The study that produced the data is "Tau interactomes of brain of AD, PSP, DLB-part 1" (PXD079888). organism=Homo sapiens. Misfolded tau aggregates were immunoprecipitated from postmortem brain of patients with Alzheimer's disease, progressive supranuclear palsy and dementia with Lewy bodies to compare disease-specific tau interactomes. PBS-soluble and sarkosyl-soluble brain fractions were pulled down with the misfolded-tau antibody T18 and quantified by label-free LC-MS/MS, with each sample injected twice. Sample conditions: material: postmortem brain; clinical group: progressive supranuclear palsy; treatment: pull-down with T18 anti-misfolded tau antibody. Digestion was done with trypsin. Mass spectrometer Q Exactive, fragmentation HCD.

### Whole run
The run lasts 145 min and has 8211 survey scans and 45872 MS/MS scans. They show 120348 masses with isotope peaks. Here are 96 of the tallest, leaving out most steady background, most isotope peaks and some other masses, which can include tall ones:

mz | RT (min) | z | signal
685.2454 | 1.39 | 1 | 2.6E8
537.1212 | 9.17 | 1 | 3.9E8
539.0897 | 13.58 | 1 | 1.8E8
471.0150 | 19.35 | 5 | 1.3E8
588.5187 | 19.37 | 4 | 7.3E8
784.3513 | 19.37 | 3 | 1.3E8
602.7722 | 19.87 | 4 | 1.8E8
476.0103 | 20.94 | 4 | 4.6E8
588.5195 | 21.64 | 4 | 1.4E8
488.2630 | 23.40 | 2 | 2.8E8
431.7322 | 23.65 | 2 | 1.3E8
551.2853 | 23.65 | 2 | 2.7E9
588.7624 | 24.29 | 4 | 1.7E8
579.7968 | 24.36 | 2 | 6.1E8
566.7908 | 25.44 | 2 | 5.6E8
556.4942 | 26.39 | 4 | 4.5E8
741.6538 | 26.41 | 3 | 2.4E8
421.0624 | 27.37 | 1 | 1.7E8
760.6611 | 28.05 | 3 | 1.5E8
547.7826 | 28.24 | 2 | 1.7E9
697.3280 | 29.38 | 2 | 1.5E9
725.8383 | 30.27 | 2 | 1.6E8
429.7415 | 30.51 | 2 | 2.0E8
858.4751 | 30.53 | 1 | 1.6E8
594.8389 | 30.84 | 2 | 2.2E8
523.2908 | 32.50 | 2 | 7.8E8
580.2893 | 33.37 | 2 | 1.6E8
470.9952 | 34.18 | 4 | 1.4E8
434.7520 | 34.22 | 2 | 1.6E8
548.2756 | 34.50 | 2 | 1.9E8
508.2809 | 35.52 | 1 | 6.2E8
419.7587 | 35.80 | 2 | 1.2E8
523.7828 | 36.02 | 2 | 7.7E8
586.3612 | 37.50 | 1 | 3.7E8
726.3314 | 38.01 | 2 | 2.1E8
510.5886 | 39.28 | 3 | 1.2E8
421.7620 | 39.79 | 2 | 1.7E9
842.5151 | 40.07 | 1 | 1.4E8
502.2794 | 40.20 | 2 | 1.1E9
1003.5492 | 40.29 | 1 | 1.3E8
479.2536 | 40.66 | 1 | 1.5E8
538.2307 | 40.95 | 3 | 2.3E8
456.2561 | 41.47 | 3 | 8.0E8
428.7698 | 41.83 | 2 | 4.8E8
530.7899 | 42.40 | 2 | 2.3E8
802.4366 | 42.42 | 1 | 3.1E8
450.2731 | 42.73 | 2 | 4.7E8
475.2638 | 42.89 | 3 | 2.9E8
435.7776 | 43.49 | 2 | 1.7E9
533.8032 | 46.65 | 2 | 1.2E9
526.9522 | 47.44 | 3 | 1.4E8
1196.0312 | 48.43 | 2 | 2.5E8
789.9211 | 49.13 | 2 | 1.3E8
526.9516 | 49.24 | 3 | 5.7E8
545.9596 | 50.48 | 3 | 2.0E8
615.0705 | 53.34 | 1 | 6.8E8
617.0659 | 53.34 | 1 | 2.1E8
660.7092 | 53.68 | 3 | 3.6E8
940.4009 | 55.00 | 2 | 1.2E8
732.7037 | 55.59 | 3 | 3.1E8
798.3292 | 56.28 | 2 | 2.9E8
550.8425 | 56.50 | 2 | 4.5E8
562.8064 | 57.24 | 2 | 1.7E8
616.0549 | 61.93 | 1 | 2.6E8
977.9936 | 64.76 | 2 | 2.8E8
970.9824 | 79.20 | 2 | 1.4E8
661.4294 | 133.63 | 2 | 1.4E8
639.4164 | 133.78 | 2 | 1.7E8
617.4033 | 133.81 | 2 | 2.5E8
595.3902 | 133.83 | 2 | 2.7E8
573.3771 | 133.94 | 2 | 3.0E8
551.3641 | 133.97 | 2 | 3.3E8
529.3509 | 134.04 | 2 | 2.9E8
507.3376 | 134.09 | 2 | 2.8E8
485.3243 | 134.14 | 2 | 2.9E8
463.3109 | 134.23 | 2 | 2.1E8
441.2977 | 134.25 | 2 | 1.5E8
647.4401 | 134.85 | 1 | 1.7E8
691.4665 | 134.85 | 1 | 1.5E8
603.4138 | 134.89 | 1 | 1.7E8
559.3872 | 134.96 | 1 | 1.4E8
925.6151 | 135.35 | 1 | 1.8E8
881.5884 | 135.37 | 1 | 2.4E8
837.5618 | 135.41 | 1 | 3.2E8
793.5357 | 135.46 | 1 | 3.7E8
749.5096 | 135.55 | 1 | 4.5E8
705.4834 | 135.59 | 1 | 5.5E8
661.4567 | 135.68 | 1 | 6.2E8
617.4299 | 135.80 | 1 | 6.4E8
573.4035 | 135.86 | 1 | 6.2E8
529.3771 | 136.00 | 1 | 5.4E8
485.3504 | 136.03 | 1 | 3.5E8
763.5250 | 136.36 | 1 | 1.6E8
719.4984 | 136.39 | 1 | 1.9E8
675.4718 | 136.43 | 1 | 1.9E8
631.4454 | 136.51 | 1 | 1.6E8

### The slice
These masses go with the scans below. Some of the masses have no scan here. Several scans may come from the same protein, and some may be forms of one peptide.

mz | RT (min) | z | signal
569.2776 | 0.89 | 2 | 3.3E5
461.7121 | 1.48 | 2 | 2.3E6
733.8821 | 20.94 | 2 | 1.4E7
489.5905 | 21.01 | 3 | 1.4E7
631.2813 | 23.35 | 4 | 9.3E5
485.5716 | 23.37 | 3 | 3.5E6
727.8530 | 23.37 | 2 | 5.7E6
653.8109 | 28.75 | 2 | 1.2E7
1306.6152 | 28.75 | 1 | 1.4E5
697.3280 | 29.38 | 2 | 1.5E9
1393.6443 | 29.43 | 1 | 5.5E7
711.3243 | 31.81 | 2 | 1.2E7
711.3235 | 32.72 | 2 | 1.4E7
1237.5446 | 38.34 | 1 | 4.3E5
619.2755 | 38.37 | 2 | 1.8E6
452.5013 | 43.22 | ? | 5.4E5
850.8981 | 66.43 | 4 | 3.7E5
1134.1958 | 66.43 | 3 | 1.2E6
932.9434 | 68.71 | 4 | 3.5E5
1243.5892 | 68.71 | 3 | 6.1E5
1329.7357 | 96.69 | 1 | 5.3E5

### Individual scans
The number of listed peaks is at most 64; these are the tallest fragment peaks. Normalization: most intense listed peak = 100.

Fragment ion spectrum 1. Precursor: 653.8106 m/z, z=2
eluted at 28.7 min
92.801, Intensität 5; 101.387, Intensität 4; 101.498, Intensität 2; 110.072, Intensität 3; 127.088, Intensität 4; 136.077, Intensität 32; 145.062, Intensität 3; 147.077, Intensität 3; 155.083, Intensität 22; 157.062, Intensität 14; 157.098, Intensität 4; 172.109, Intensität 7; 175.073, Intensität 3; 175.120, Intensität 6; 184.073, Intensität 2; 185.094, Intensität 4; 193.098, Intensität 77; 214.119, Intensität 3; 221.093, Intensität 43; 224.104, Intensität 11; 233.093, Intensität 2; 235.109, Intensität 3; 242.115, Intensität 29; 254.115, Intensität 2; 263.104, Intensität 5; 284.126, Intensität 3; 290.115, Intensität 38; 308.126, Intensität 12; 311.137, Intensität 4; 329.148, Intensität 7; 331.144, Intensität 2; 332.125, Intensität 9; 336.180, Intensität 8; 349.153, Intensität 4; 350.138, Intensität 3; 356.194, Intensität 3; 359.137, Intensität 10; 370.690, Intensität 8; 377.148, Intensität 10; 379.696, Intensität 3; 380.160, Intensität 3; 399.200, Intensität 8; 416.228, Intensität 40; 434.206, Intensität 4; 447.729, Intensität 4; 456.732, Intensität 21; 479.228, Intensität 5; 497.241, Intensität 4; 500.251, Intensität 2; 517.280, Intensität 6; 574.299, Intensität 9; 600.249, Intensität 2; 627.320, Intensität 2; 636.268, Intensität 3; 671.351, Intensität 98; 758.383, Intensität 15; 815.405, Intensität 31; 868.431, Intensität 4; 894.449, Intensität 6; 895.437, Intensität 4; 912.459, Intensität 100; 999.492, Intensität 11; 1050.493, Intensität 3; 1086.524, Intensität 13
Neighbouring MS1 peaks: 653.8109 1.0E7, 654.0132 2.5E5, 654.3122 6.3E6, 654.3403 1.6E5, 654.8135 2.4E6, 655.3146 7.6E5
Interpretation: GYSSPGSPGTPGSR
Confidence: confident, 99%
Fragment matches: 912.459 y_10, 671.351 y_7, 193.098 a_2, 221.093 b_2, 416.228 y_4, 290.115 b_3-H2O, 136.077 Y immonium, 815.405 y_9, 242.115 internal SPG, 155.083 internal PG, 456.732 y_10 2+, 758.383 y_8, 157.062 internal SS-H2O, 1086.524 y_12, 308.126 b_3, 224.104 internal SPG-H2O, 999.492 y_11, 377.148 b_4-H2O, 574.299 y_6, 370.690 y_8-H2O 2+, 336.180 y_7 2+, 399.200 y_4-NH3, 329.148 internal SSPG, 175.120 y_1, 517.280 y_5, 894.449 y_10-H2O, 185.094 internal SP, 157.098 internal SP-CO, 447.729 y_10-H2O 2+, 895.437 y_10-NH3, 127.088 internal PG-CO, 497.241 internal PGSPGT, 379.696 y_8 2+, 145.062 internal GS, 147.077 internal SS-CO, 636.268 b_7, 175.073 internal SS, 500.251 y_11 2+

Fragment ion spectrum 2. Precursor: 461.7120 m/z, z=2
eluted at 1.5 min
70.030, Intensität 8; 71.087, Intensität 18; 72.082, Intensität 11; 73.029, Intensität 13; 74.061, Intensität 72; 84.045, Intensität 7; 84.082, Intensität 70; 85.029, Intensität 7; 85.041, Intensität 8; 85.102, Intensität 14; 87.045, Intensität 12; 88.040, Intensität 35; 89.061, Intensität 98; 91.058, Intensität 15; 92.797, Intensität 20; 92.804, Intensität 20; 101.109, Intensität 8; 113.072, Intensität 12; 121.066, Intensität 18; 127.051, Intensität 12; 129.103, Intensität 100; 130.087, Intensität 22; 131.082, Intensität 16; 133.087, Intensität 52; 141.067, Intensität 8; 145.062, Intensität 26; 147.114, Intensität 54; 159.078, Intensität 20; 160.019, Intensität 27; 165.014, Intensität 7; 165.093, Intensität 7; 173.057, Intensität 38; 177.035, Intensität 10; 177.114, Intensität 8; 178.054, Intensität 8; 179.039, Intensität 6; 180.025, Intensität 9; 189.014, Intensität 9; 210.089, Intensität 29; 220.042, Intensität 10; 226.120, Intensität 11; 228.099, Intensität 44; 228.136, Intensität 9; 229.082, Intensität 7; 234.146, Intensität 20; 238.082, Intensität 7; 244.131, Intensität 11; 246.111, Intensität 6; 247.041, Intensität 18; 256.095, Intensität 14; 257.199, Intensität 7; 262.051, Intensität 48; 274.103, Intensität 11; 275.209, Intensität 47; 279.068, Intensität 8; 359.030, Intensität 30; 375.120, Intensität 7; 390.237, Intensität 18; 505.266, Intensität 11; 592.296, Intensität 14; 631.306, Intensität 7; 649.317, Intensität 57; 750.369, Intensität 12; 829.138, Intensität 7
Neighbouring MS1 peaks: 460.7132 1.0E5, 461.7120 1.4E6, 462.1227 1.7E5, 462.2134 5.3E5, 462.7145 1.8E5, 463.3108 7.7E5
Interpretation: DGTGSDDKK
Confidence: confident, 99%
Fragment matches: 129.103 y_1-H2O, 74.061 T immonium, 84.082 K-NH3 immonium, 649.317 y_6, 147.114 y_1, 275.209 y_2, 173.057 b_2, 88.040 a_1, 145.062 a_2, 130.087 y_1-NH3, 390.237 y_3, 256.095 b_3-H2O, 592.296 y_5, 750.369 y_7, 244.131 y_4-H2O 2+, 505.266 y_4, 274.103 b_3, 101.109 K immonium, 631.306 y_6-H2O, 375.120 internal GSDD, 257.199 y_2-H2O, 246.111 a_3

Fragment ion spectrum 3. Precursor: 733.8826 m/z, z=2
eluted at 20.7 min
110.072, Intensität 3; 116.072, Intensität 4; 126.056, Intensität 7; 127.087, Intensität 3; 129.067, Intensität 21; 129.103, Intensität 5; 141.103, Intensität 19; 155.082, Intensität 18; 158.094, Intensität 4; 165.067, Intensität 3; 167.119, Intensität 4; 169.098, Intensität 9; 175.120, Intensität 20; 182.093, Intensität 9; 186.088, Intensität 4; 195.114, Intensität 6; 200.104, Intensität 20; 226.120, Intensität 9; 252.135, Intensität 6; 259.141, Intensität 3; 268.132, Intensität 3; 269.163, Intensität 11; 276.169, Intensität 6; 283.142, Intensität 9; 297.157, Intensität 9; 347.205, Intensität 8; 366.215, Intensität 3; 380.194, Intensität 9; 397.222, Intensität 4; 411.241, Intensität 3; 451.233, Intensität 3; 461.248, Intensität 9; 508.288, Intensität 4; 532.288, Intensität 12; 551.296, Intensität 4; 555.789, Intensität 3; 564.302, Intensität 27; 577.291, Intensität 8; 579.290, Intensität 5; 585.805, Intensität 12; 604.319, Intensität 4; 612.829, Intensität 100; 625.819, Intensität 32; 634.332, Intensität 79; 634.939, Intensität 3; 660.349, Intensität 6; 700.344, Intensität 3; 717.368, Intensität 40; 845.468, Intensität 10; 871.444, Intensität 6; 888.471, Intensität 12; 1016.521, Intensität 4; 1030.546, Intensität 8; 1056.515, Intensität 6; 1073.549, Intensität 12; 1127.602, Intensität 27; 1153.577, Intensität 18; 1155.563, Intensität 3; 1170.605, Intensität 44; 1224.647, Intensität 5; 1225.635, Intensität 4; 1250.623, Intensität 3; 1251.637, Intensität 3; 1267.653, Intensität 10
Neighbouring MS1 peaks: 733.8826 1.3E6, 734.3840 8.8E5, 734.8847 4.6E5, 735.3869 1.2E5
Interpretation: GAAPPGQK[Carbamyl]GQANATR
Confidence: probable, 90%
Fragment matches: 634.332 y_12 2+, 1170.605 y_11, 717.368 y_7, 625.819 y_12-NH3 2+, 129.067 b_2, 200.104 b_3, 175.120 y_1, 141.103 internal AP-CO, 1153.577 y_11-NH3, 155.082 internal PG, 888.471 y_8, 585.805 y_11 2+, 532.288 y_5, 1073.549 y_10, 269.163 a_4, 1267.653 y_12, 297.157 b_4, 380.194 internal PPGQ, 461.248 y_4, 169.098 internal AP, 283.142 internal PGQ, 182.093 b_3-H2O, 577.291 y_11-NH3 2+, 347.205 y_3, 1056.515 y_10-NH3, 660.349 y_6, 252.135 internal PPG, 276.169 y_2, 871.444 y_8-NH3, 195.114 internal PP, 579.290 b_7, 1016.521 y_9, 167.119 internal PP-CO, 186.088 internal GQ, 158.094 y_1-NH3, 551.296 a_7, 259.141 y_2-NH3, 127.087 internal PG-CO, 1251.637 y_12-NH3 isotope, 451.233 b_6, 700.344 y_7-NH3, 1250.623 y_12-NH3

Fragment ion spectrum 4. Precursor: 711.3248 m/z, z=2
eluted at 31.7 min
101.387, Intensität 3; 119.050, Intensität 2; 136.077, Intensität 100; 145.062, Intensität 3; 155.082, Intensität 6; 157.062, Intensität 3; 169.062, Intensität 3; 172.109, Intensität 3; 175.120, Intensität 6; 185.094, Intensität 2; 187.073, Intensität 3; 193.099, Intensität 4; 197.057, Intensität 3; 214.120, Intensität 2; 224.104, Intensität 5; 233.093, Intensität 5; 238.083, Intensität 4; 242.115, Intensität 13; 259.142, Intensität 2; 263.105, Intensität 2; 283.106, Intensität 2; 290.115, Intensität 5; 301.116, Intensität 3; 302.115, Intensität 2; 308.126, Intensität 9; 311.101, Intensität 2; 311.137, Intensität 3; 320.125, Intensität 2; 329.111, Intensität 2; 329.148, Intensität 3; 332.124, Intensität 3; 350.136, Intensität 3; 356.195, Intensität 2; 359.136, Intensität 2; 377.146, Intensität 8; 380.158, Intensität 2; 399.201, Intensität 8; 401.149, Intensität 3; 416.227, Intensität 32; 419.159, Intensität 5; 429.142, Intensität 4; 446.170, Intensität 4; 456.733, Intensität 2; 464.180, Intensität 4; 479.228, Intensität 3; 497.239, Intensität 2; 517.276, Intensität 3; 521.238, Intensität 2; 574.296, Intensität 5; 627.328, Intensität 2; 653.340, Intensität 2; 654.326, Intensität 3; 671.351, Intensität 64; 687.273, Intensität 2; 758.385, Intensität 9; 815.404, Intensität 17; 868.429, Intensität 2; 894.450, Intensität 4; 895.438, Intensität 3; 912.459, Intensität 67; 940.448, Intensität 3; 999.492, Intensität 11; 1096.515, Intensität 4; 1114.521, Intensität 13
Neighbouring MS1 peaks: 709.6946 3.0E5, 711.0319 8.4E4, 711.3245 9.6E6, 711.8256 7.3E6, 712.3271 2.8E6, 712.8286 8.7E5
Compared with scan 1, the neutral mass is about 115.03 Da heavier. The peaks in common include scan 1's y_5, y_6, y_7, y_8, y_9, y_10, y_10 2+ and y_11.
Interpretation: SGYS[Formyl]SPGSPGTPGSR
Confidence: likely, 65%
Could also be: SGYSS[Formyl]PGSPGTPGSR, unlikely, 20%
Fragment matches (top candidate): 136.077 Y immonium, 912.459 y_10, 671.351 y_7, 416.227 y_4, 815.404 y_9, 1114.521 y_12, 242.115 internal SPG, 999.492 y_11, 308.126 b_3, 758.385 y_8, 399.201 y_4-NH3, 155.082 internal PG, 175.120 y_1, 290.115 b_3-H2O, 574.296 y_6, 224.104 internal SPG-H2O, 894.450 y_10-H2O, 1096.515 y_12-H2O, 145.062 b_2, 517.276 y_5, 895.438 y_10-NH3, 329.148 internal SPGS, 654.326 y_7-NH3, 185.094 internal SP, 653.340 y_7-H2O, 497.239 internal PGSPGT, 456.733 y_10 2+

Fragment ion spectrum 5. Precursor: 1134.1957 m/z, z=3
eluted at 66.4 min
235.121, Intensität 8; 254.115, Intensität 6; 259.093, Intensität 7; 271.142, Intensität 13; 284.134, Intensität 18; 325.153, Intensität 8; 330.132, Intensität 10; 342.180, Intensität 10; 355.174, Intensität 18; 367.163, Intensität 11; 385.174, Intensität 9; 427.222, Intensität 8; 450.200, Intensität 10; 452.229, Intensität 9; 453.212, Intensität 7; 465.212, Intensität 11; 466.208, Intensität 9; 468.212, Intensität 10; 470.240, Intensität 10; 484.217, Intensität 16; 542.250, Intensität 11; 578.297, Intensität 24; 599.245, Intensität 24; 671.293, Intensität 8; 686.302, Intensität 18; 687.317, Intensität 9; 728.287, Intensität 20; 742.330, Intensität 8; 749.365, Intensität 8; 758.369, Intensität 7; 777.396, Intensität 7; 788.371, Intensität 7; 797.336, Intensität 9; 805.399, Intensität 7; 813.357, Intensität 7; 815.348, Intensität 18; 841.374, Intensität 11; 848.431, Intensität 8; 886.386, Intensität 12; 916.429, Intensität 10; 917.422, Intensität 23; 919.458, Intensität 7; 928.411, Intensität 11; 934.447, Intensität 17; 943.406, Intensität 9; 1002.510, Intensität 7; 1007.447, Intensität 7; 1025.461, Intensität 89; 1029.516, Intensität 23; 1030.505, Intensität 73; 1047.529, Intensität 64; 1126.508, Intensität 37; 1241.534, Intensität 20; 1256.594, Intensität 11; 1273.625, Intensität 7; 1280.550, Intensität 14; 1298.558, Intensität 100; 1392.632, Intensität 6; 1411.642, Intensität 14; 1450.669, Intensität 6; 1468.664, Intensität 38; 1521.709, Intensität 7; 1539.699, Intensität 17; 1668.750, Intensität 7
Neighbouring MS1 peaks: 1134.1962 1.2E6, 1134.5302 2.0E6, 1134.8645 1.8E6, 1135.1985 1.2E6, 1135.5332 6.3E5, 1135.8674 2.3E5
Interpretation: QAAAQPHTEIPEGTTAEEAGIGDTPSLEDEAAGH
Confidence: confident, 99%
Fragment matches: 1298.558 y_13, 1025.461 y_10, 1030.505 b_10-NH3, 1047.529 b_10, 1468.664 y_15, 1126.508 y_11, 578.297 internal PHTEI, 599.245 y_6, 1029.516 b_10-H2O, 917.422 b_9-NH3, 1241.534 y_12, 728.287 y_7, 284.134 y_3, 355.174 y_4, 934.447 b_9, 1539.699 y_16, 484.217 y_5, 1411.642 y_14, 1280.550 y_13-H2O, 271.142 b_3, 841.374 y_8, 928.411 y_9, 1256.594 b_12-NH3, 542.250 internal PSLED, 465.212 internal PHTE, 916.429 b_9-H2O, 330.132 internal AEE, 470.240 b_5, 342.180 b_4, 385.174 internal PEGT, 452.229 b_5-H2O, 466.208 y_5-H2O, 325.153 b_4-NH3, 427.222 internal PSLE, 235.121 internal PH, 671.293 internal PSLEDE, 788.371 b_8-NH3, 1007.447 y_10-H2O, 805.399 b_8, 259.093 internal EE, 453.212 b_5-NH3, 1668.750 y_17, 758.369 b_15-NH3 2+, 1273.625 b_12, 254.115 b_3-NH3

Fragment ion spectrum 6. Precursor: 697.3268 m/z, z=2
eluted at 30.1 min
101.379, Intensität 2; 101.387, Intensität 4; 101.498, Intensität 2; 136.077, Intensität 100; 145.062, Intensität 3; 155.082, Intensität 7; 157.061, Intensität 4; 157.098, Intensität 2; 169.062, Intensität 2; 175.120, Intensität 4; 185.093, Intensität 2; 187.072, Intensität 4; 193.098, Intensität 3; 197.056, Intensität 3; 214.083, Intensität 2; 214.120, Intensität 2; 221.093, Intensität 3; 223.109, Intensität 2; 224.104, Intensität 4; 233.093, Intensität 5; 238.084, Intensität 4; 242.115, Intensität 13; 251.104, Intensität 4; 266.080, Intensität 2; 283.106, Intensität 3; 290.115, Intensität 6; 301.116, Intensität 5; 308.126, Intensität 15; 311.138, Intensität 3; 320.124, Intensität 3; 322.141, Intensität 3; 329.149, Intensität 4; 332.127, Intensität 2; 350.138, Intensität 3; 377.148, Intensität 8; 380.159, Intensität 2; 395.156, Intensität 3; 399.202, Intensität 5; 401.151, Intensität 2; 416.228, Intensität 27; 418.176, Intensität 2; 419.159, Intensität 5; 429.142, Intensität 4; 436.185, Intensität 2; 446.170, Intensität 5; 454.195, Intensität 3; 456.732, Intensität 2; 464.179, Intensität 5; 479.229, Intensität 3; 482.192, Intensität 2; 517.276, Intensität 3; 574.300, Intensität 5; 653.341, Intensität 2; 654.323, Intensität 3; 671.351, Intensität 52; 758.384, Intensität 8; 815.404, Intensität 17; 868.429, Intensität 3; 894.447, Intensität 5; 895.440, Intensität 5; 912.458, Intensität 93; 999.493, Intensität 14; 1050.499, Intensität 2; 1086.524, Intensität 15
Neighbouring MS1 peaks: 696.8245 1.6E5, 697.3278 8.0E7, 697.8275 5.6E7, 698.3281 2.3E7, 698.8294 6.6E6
Against scan 1, this peptide measures about 87.03 Da heavier. Shared peaks include scan 1's y_6, y_7, y_8, y_9, y_10, y_10 2+, y_11 and y_12. Shifted by that mass: that scan's b_2 to 308.126 (b_3 here), b_3 to 395.156 (b_4 here).
Interpretation: SGYSSPGSPGTPGSR
Confidence: confident, 99%
Fragment matches: 136.077 Y immonium, 912.458 y_10, 671.351 y_7, 416.228 y_4, 815.404 y_9, 308.126 b_3, 1086.524 y_12, 999.493 y_11, 242.115 internal SPG, 758.384 y_8, 377.148 b_4-H2O, 155.082 internal PG, 290.115 b_3-H2O, 399.202 y_4-NH3, 574.300 y_6, 894.447 y_10-H2O, 464.179 b_5-H2O, 895.440 y_10-NH3, 233.093 internal YS-H2O, 224.104 internal SPG-H2O, 175.120 y_1, 251.104 internal YS, 329.149 internal SSPG, 193.098 internal GY-CO, 395.156 b_4, 145.062 b_2, 517.276 y_5, 654.323 y_7-NH3, 454.195 a_5, 221.093 internal GY, 482.192 b_5, 185.093 internal SP, 456.732 y_10 2+, 223.109 internal YS-CO, 157.098 internal SP-CO, 653.341 y_7-H2O

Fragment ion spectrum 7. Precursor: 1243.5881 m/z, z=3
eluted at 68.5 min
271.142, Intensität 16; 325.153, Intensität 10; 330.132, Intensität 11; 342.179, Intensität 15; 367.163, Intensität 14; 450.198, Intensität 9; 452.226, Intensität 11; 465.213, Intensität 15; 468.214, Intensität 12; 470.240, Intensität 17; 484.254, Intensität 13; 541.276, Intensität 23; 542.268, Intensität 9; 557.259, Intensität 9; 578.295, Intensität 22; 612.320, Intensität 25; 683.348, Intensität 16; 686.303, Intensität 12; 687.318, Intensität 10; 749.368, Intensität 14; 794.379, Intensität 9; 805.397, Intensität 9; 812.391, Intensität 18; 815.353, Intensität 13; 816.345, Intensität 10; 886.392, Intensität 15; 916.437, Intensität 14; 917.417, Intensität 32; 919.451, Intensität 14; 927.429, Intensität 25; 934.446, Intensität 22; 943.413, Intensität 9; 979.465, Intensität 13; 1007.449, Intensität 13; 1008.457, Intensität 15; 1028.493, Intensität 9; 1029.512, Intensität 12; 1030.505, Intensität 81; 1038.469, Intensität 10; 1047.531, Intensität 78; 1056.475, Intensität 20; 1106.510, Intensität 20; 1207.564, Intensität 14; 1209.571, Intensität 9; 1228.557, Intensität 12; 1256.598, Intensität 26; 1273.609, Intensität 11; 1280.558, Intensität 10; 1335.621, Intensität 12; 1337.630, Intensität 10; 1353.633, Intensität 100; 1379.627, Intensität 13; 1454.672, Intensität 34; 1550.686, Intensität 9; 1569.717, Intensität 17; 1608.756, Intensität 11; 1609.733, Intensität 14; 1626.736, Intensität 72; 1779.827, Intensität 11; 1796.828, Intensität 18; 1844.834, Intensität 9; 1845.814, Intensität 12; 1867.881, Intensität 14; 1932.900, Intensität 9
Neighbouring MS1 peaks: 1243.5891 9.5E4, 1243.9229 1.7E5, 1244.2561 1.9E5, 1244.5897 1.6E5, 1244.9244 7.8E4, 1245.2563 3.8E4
Compared with scan 5, this peptide measures about 328.18 Da heavier. The peaks in common include that scan's b_3, b_4, b_5, b_8, b_9, b_10 and b_12. Moved by the same mass: scan 5's y_3 to 612.320 (y_6 here), y_4 to 683.348 (y_7 here), y_5 to 812.391 (y_8 here), y_6 to 927.429 (y_9 here), y_7 to 1056.475 (y_10 here).
Interpretation: QAAAQPHTEIPEGTTAEEAGIGDTPSLEDEAAGHVTQ
Confidence: confident, 99%
Fragment matches: 1353.633 y_13, 1030.505 b_10-NH3, 1047.531 b_10, 1626.736 y_16, 1454.672 y_14, 917.417 b_9-NH3, 1256.598 y_12, 612.320 y_6, 927.429 y_9, 541.276 y_5, 578.295 internal PHTEI, 934.446 b_9, 1056.475 y_10, 812.391 y_8, 1796.828 y_18, 470.240 b_5, 1569.717 y_15, 683.348 y_7, 271.142 b_3, 342.179 b_4, 465.213 internal PHTE, 1609.733 y_16-NH3, 916.437 b_9-H2O, 1867.881 y_19, 484.254 y_4, 1228.557 y_25 2+, 1029.512 b_10-H2O, 1335.621 y_13-H2O, 452.226 b_5-H2O, 330.132 internal AEE, 1779.827 y_18-NH3, 1273.609 b_12, 687.318 b_7-NH3, 1038.469 y_10-H2O, 325.153 b_4-NH3, 1932.900 b_19, 1550.686 b_31-NH3 2+, 1844.834 b_18-NH3, 805.397 b_8, 794.379 y_8-H2O, 557.259 internal PEGTTA

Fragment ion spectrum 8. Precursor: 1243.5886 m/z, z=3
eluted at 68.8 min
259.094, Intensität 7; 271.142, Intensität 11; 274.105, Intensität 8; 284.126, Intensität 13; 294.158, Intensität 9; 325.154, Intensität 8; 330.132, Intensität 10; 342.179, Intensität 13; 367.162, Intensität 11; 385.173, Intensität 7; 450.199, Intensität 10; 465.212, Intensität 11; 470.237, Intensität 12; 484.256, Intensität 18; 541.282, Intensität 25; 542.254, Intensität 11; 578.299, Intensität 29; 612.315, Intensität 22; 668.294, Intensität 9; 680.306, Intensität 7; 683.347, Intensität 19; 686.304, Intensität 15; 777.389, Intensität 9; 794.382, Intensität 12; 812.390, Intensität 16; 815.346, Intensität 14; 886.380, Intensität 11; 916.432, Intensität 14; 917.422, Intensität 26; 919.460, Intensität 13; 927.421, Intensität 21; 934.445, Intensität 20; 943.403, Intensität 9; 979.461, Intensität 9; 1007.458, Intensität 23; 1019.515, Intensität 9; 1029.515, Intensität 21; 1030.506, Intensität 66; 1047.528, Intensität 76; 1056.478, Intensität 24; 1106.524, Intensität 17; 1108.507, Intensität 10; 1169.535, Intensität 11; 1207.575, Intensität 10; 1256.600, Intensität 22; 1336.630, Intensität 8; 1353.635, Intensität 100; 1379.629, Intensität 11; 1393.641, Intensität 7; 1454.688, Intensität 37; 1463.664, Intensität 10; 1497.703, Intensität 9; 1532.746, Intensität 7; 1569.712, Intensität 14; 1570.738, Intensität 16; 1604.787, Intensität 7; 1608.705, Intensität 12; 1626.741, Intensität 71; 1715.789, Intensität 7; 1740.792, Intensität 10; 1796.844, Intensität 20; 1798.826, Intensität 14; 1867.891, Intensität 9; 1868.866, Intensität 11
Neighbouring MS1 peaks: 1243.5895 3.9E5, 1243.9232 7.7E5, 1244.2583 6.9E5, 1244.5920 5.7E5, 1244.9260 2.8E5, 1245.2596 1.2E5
Same precursor as scan 7 and at about the same time. Recurring here: scan 7's y_10, y_12, y_13, y_14, y_15, y_16, y_18 and y_19.
Interpretation: QAAAQPHTEIPEGTTAEEAGIGDTPSLEDEAAGHVTQ
Confidence: confident, 99%
Fragment matches: 1353.635 y_13, 1047.528 b_10, 1626.741 y_16, 1030.506 b_10-NH3, 1454.688 y_14, 578.299 internal PHTEI, 917.422 b_9-NH3, 541.282 y_5, 1056.478 y_10, 612.315 y_6, 1256.600 y_12, 927.421 y_9, 1029.515 b_10-H2O, 1796.844 y_18, 934.445 b_9, 683.347 y_7, 484.256 y_4, 812.390 y_8, 1569.712 y_15, 916.432 b_9-H2O, 284.126 internal PEG, 342.179 b_4, 794.382 y_8-H2O, 470.237 b_5, 1608.705 y_16-H2O, 465.212 internal PHTE, 1169.535 y_11, 271.142 b_3, 330.132 internal AEE, 1867.891 y_19, 294.158 internal GHV, 274.105 internal GDT, 325.154 b_4-NH3, 1336.630 y_13-NH3, 385.173 internal PEGT, 1532.746 b_15, 1715.789 b_17-NH3, 259.094 internal EE

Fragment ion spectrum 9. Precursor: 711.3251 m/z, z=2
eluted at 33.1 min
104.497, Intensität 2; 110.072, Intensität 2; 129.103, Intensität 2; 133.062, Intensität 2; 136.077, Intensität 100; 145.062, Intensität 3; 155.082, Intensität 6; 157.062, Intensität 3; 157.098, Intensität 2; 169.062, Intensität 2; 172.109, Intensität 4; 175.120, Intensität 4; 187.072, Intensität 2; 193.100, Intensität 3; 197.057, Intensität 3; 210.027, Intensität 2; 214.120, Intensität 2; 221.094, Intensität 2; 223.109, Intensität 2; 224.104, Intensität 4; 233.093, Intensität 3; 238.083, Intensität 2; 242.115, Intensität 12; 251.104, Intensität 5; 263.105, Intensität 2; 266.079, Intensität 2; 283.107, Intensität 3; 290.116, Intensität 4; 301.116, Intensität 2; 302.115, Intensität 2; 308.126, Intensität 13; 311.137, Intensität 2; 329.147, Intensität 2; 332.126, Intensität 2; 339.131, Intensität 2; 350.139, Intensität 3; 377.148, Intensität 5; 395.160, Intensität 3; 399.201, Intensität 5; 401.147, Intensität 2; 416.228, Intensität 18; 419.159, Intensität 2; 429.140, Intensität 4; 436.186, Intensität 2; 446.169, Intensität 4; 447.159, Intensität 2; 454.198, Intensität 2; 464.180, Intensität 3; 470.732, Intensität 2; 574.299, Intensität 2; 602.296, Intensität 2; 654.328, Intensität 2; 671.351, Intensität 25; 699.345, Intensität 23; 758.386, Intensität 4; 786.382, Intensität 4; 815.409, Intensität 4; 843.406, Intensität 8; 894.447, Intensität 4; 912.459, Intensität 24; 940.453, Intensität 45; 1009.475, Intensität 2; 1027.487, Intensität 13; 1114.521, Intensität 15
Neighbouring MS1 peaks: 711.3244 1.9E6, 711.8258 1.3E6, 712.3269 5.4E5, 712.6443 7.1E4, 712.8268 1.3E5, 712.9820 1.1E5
Relative to scan 6, this peptide measures about 28.00 Da heavier. Recurring here: that scan's b_2, b_3, b_4, y_1, y_4, y_6 and y_7. Moved by the same mass, divided by the ion's charge: scan 6's y_8 to 786.382, y_9 to 843.406, y_10 to 940.453, y_10 2+ to 470.732, y_11 to 1027.487.
Interpretation: SGYSSPGS[Formyl]PGTPGSR
Confidence: likely, 70%
Could also be: SGYSSPGSPGT[Formyl]PGSR, unlikely, 10%; other, unlikely, 20%
Fragment matches (top candidate): 136.077 Y immonium, 940.453 y_10, 671.351 y_7, 416.228 y_4, 1114.521 y_12, 308.126 b_3, 1027.487 y_11, 242.115 internal SPG, 843.406 y_9, 155.082 internal PG, 251.104 internal YS, 399.201 y_4-NH3, 377.148 b_4-H2O, 175.120 y_1, 290.116 b_3-H2O, 786.382 y_8, 224.104 internal SPG-H2O, 233.093 internal YS-H2O, 395.160 b_4, 145.062 b_2, 193.100 internal GY-CO, 464.180 b_5-H2O, 221.094 internal GY, 654.328 y_7-NH3, 470.732 y_10 2+, 223.109 internal YS-CO, 1009.475 y_11-H2O, 329.147 internal SSPG, 574.299 y_6

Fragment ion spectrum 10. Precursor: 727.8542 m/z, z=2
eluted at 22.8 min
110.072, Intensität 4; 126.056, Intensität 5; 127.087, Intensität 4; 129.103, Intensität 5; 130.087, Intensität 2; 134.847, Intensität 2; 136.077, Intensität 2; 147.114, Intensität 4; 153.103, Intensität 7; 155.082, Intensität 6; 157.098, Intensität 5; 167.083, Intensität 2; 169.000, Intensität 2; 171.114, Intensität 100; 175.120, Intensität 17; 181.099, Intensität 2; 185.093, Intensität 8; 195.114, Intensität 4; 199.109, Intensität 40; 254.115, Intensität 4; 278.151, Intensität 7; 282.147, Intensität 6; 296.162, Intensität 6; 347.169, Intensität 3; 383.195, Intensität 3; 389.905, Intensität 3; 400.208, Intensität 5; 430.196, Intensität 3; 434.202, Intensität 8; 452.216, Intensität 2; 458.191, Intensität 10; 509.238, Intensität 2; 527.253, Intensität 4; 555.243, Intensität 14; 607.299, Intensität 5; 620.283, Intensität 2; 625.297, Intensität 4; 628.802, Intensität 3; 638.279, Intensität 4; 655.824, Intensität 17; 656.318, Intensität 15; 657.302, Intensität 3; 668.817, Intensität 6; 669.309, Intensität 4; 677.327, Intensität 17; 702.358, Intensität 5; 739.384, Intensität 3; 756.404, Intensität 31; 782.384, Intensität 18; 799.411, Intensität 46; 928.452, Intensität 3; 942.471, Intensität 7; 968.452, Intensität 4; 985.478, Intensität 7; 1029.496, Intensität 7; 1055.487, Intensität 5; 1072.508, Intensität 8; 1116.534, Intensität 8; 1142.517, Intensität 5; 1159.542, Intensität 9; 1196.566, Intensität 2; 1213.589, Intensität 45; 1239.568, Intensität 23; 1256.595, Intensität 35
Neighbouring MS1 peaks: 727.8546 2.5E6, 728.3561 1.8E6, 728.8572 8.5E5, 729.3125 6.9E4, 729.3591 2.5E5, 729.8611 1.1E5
Interpretation: TPPSSGEPPK[Carbamyl]SGDR
Confidence: probable, 90%
Fragment matches: 171.114 a_2, 799.411 y_7, 199.109 b_2, 1256.595 y_12, 1239.568 y_12-NH3, 782.384 y_7-NH3, 677.327 y_13 2+, 175.120 y_1, 555.243 internal PPSSGE, 458.191 internal PSSGE, 1159.542 y_11, 185.093 internal PS, 1072.508 y_10, 434.202 y_4, 278.151 b_3-H2O, 985.478 y_9, 296.162 b_3, 282.147 internal PPS, 668.817 y_13-NH3 2+, 1142.517 y_11-NH3, 157.098 internal PS-CO, 702.358 y_6, 400.208 y_7 2+, 1055.487 y_10-NH3, 638.279 b_7-H2O, 625.297 internal PPK[Carbamyl]SGD, 195.114 internal PP, 527.253 b_6, 968.452 y_9-NH3, 628.802 y_12 2+, 383.195 b_4, 347.169 y_3, 928.452 y_8, 509.238 b_6-H2O, 620.283 y_12-NH3 2+, 167.083 internal PS-H2O, 181.099 b_2-H2O, 452.216 b_5-H2O

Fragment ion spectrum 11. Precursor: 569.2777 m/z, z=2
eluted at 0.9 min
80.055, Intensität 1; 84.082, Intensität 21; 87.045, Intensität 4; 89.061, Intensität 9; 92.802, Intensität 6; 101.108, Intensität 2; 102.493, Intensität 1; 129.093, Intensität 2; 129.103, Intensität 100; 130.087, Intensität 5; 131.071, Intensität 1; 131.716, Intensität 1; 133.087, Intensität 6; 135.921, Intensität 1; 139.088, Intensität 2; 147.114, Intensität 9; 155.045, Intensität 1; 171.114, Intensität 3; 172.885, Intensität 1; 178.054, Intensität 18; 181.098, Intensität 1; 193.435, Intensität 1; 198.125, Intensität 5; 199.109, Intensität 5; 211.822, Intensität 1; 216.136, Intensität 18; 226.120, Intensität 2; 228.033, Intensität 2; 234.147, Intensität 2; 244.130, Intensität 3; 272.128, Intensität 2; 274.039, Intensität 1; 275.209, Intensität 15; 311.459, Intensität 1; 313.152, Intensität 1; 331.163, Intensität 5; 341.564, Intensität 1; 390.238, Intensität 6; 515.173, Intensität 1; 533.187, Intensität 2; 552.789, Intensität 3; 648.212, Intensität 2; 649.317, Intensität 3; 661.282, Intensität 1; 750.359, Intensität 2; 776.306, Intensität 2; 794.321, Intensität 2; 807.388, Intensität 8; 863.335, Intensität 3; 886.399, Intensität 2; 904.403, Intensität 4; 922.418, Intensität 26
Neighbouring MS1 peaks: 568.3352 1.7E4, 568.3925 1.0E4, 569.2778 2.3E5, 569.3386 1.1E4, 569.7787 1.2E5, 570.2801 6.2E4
Compared with scan 2, this peptide measures about 215.13 Da heavier. Recurring here: scan 2's y_1, y_2, y_3, y_6 and y_7.
Interpretation: SKDGTGSDDKK
Confidence: confident, 99%
Fragment matches: 129.103 y_1-H2O, 922.418 y_9, 84.082 K-NH3 immonium, 216.136 b_2, 275.209 y_2, 147.114 y_1, 807.388 y_8, 390.238 y_3, 198.125 b_2-H2O, 331.163 b_3, 130.087 y_1-NH3, 199.109 b_2-NH3, 904.403 y_9-H2O, 649.317 y_6, 863.335 b_9, 101.108 K immonium, 750.359 y_7, 313.152 b_3-H2O

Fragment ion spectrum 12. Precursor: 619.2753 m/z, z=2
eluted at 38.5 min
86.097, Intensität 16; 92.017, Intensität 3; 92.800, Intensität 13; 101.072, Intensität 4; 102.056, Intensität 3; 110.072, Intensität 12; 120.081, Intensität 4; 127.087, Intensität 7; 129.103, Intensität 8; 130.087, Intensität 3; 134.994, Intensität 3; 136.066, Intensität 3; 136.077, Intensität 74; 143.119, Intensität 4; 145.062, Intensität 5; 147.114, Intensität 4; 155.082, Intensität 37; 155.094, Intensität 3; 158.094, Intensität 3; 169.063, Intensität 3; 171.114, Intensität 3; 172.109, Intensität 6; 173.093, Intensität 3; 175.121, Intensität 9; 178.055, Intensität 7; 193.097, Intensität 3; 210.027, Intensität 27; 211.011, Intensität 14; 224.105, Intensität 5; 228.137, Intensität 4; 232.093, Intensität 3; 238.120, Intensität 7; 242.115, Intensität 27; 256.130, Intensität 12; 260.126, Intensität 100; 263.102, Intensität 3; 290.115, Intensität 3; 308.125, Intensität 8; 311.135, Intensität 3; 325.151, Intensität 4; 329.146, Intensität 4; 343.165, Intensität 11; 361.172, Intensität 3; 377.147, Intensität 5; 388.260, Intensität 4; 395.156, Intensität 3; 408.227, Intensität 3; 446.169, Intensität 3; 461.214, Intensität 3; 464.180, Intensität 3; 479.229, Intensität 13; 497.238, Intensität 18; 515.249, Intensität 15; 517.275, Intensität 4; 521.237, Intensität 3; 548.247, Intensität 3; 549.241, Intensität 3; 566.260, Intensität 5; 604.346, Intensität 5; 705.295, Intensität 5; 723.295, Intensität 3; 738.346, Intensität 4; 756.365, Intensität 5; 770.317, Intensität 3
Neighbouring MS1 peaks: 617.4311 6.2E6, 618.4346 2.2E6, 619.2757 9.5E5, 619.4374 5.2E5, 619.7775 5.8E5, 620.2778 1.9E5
Against scan 6, this peptide measures about 156.10 Da lighter. The peaks in common include scan 6's b_2, b_3 and b_4. Moved by the same mass: scan 6's y_4 to 260.126 (y_3 here), y_5 to 361.172 (y_4 here), y_7 to 515.249 (y_6 here), y_10 to 756.365 (y_9 here).
Interpretation: SGYSSPGSPGTPGS
Confidence: confident, 99%
Fragment matches: 260.126 y_3, 136.077 Y immonium, 155.082 internal PG, 242.115 y_3-H2O, 497.238 y_6-H2O, 515.249 y_6, 256.130 internal PGT, 343.165 y_4-H2O, 308.125 b_3, 127.087 internal PG-CO, 238.120 internal PGT-H2O, 705.295 b_8-H2O, 145.062 b_2, 377.147 b_4-H2O, 756.365 y_9, 329.146 internal SSPG, 738.346 y_9-H2O, 290.115 b_3-H2O, 464.180 b_5-H2O, 395.156 b_4, 723.295 b_8, 361.172 y_4

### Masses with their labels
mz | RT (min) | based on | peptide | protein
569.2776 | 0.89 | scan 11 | SKDGTGSDDKK | MAPT
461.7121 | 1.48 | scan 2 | DGTGSDDKK | MAPT
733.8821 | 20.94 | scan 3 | GAAPPGQK[Carbamyl]GQANATR | MAPT
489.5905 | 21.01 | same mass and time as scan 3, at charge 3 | GAAPPGQK[Carbamyl]GQANATR | MAPT
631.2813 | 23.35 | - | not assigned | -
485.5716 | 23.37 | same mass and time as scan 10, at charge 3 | TPPSSGEPPK[Carbamyl]SGDR | MAPT
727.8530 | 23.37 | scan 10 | TPPSSGEPPK[Carbamyl]SGDR | MAPT
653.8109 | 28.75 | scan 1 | GYSSPGSPGTPGSR | MAPT
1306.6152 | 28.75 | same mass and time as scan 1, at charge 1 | GYSSPGSPGTPGSR | MAPT
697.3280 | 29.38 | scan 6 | SGYSSPGSPGTPGSR | MAPT
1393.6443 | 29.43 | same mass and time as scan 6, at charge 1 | SGYSSPGSPGTPGSR | MAPT
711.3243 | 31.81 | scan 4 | SGYS[Formyl]SPGSPGTPGSR (site uncertain) | MAPT
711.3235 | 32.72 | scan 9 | SGYSSPGS[Formyl]PGTPGSR (uncertain) | MAPT, if the peptide is right
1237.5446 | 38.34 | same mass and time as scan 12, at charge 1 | SGYSSPGSPGTPGS | MAPT
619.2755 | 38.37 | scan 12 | SGYSSPGSPGTPGS | MAPT
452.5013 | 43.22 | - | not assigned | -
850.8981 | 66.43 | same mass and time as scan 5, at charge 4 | QAAAQPHTEIPEGTTAEEAGIGDTPSLEDEAAGH | MAPT
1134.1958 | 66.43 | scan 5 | QAAAQPHTEIPEGTTAEEAGIGDTPSLEDEAAGH | MAPT
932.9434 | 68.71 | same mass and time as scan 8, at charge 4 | QAAAQPHTEIPEGTTAEEAGIGDTPSLEDEAAGHVTQ | MAPT
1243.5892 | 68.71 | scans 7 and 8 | QAAAQPHTEIPEGTTAEEAGIGDTPSLEDEAAGHVTQ | MAPT
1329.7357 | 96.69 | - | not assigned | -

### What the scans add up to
- Scans 1, 2, 3, 4, 5, 6, 7, 8, 10, 11 and 12: 9 peptides of Microtubule-associated protein tau (MAPT, P10636). These scans cover residues 88-124, 382-392, 473-487 and 498-526 of its 758 residues. Scan 9 may belong here too.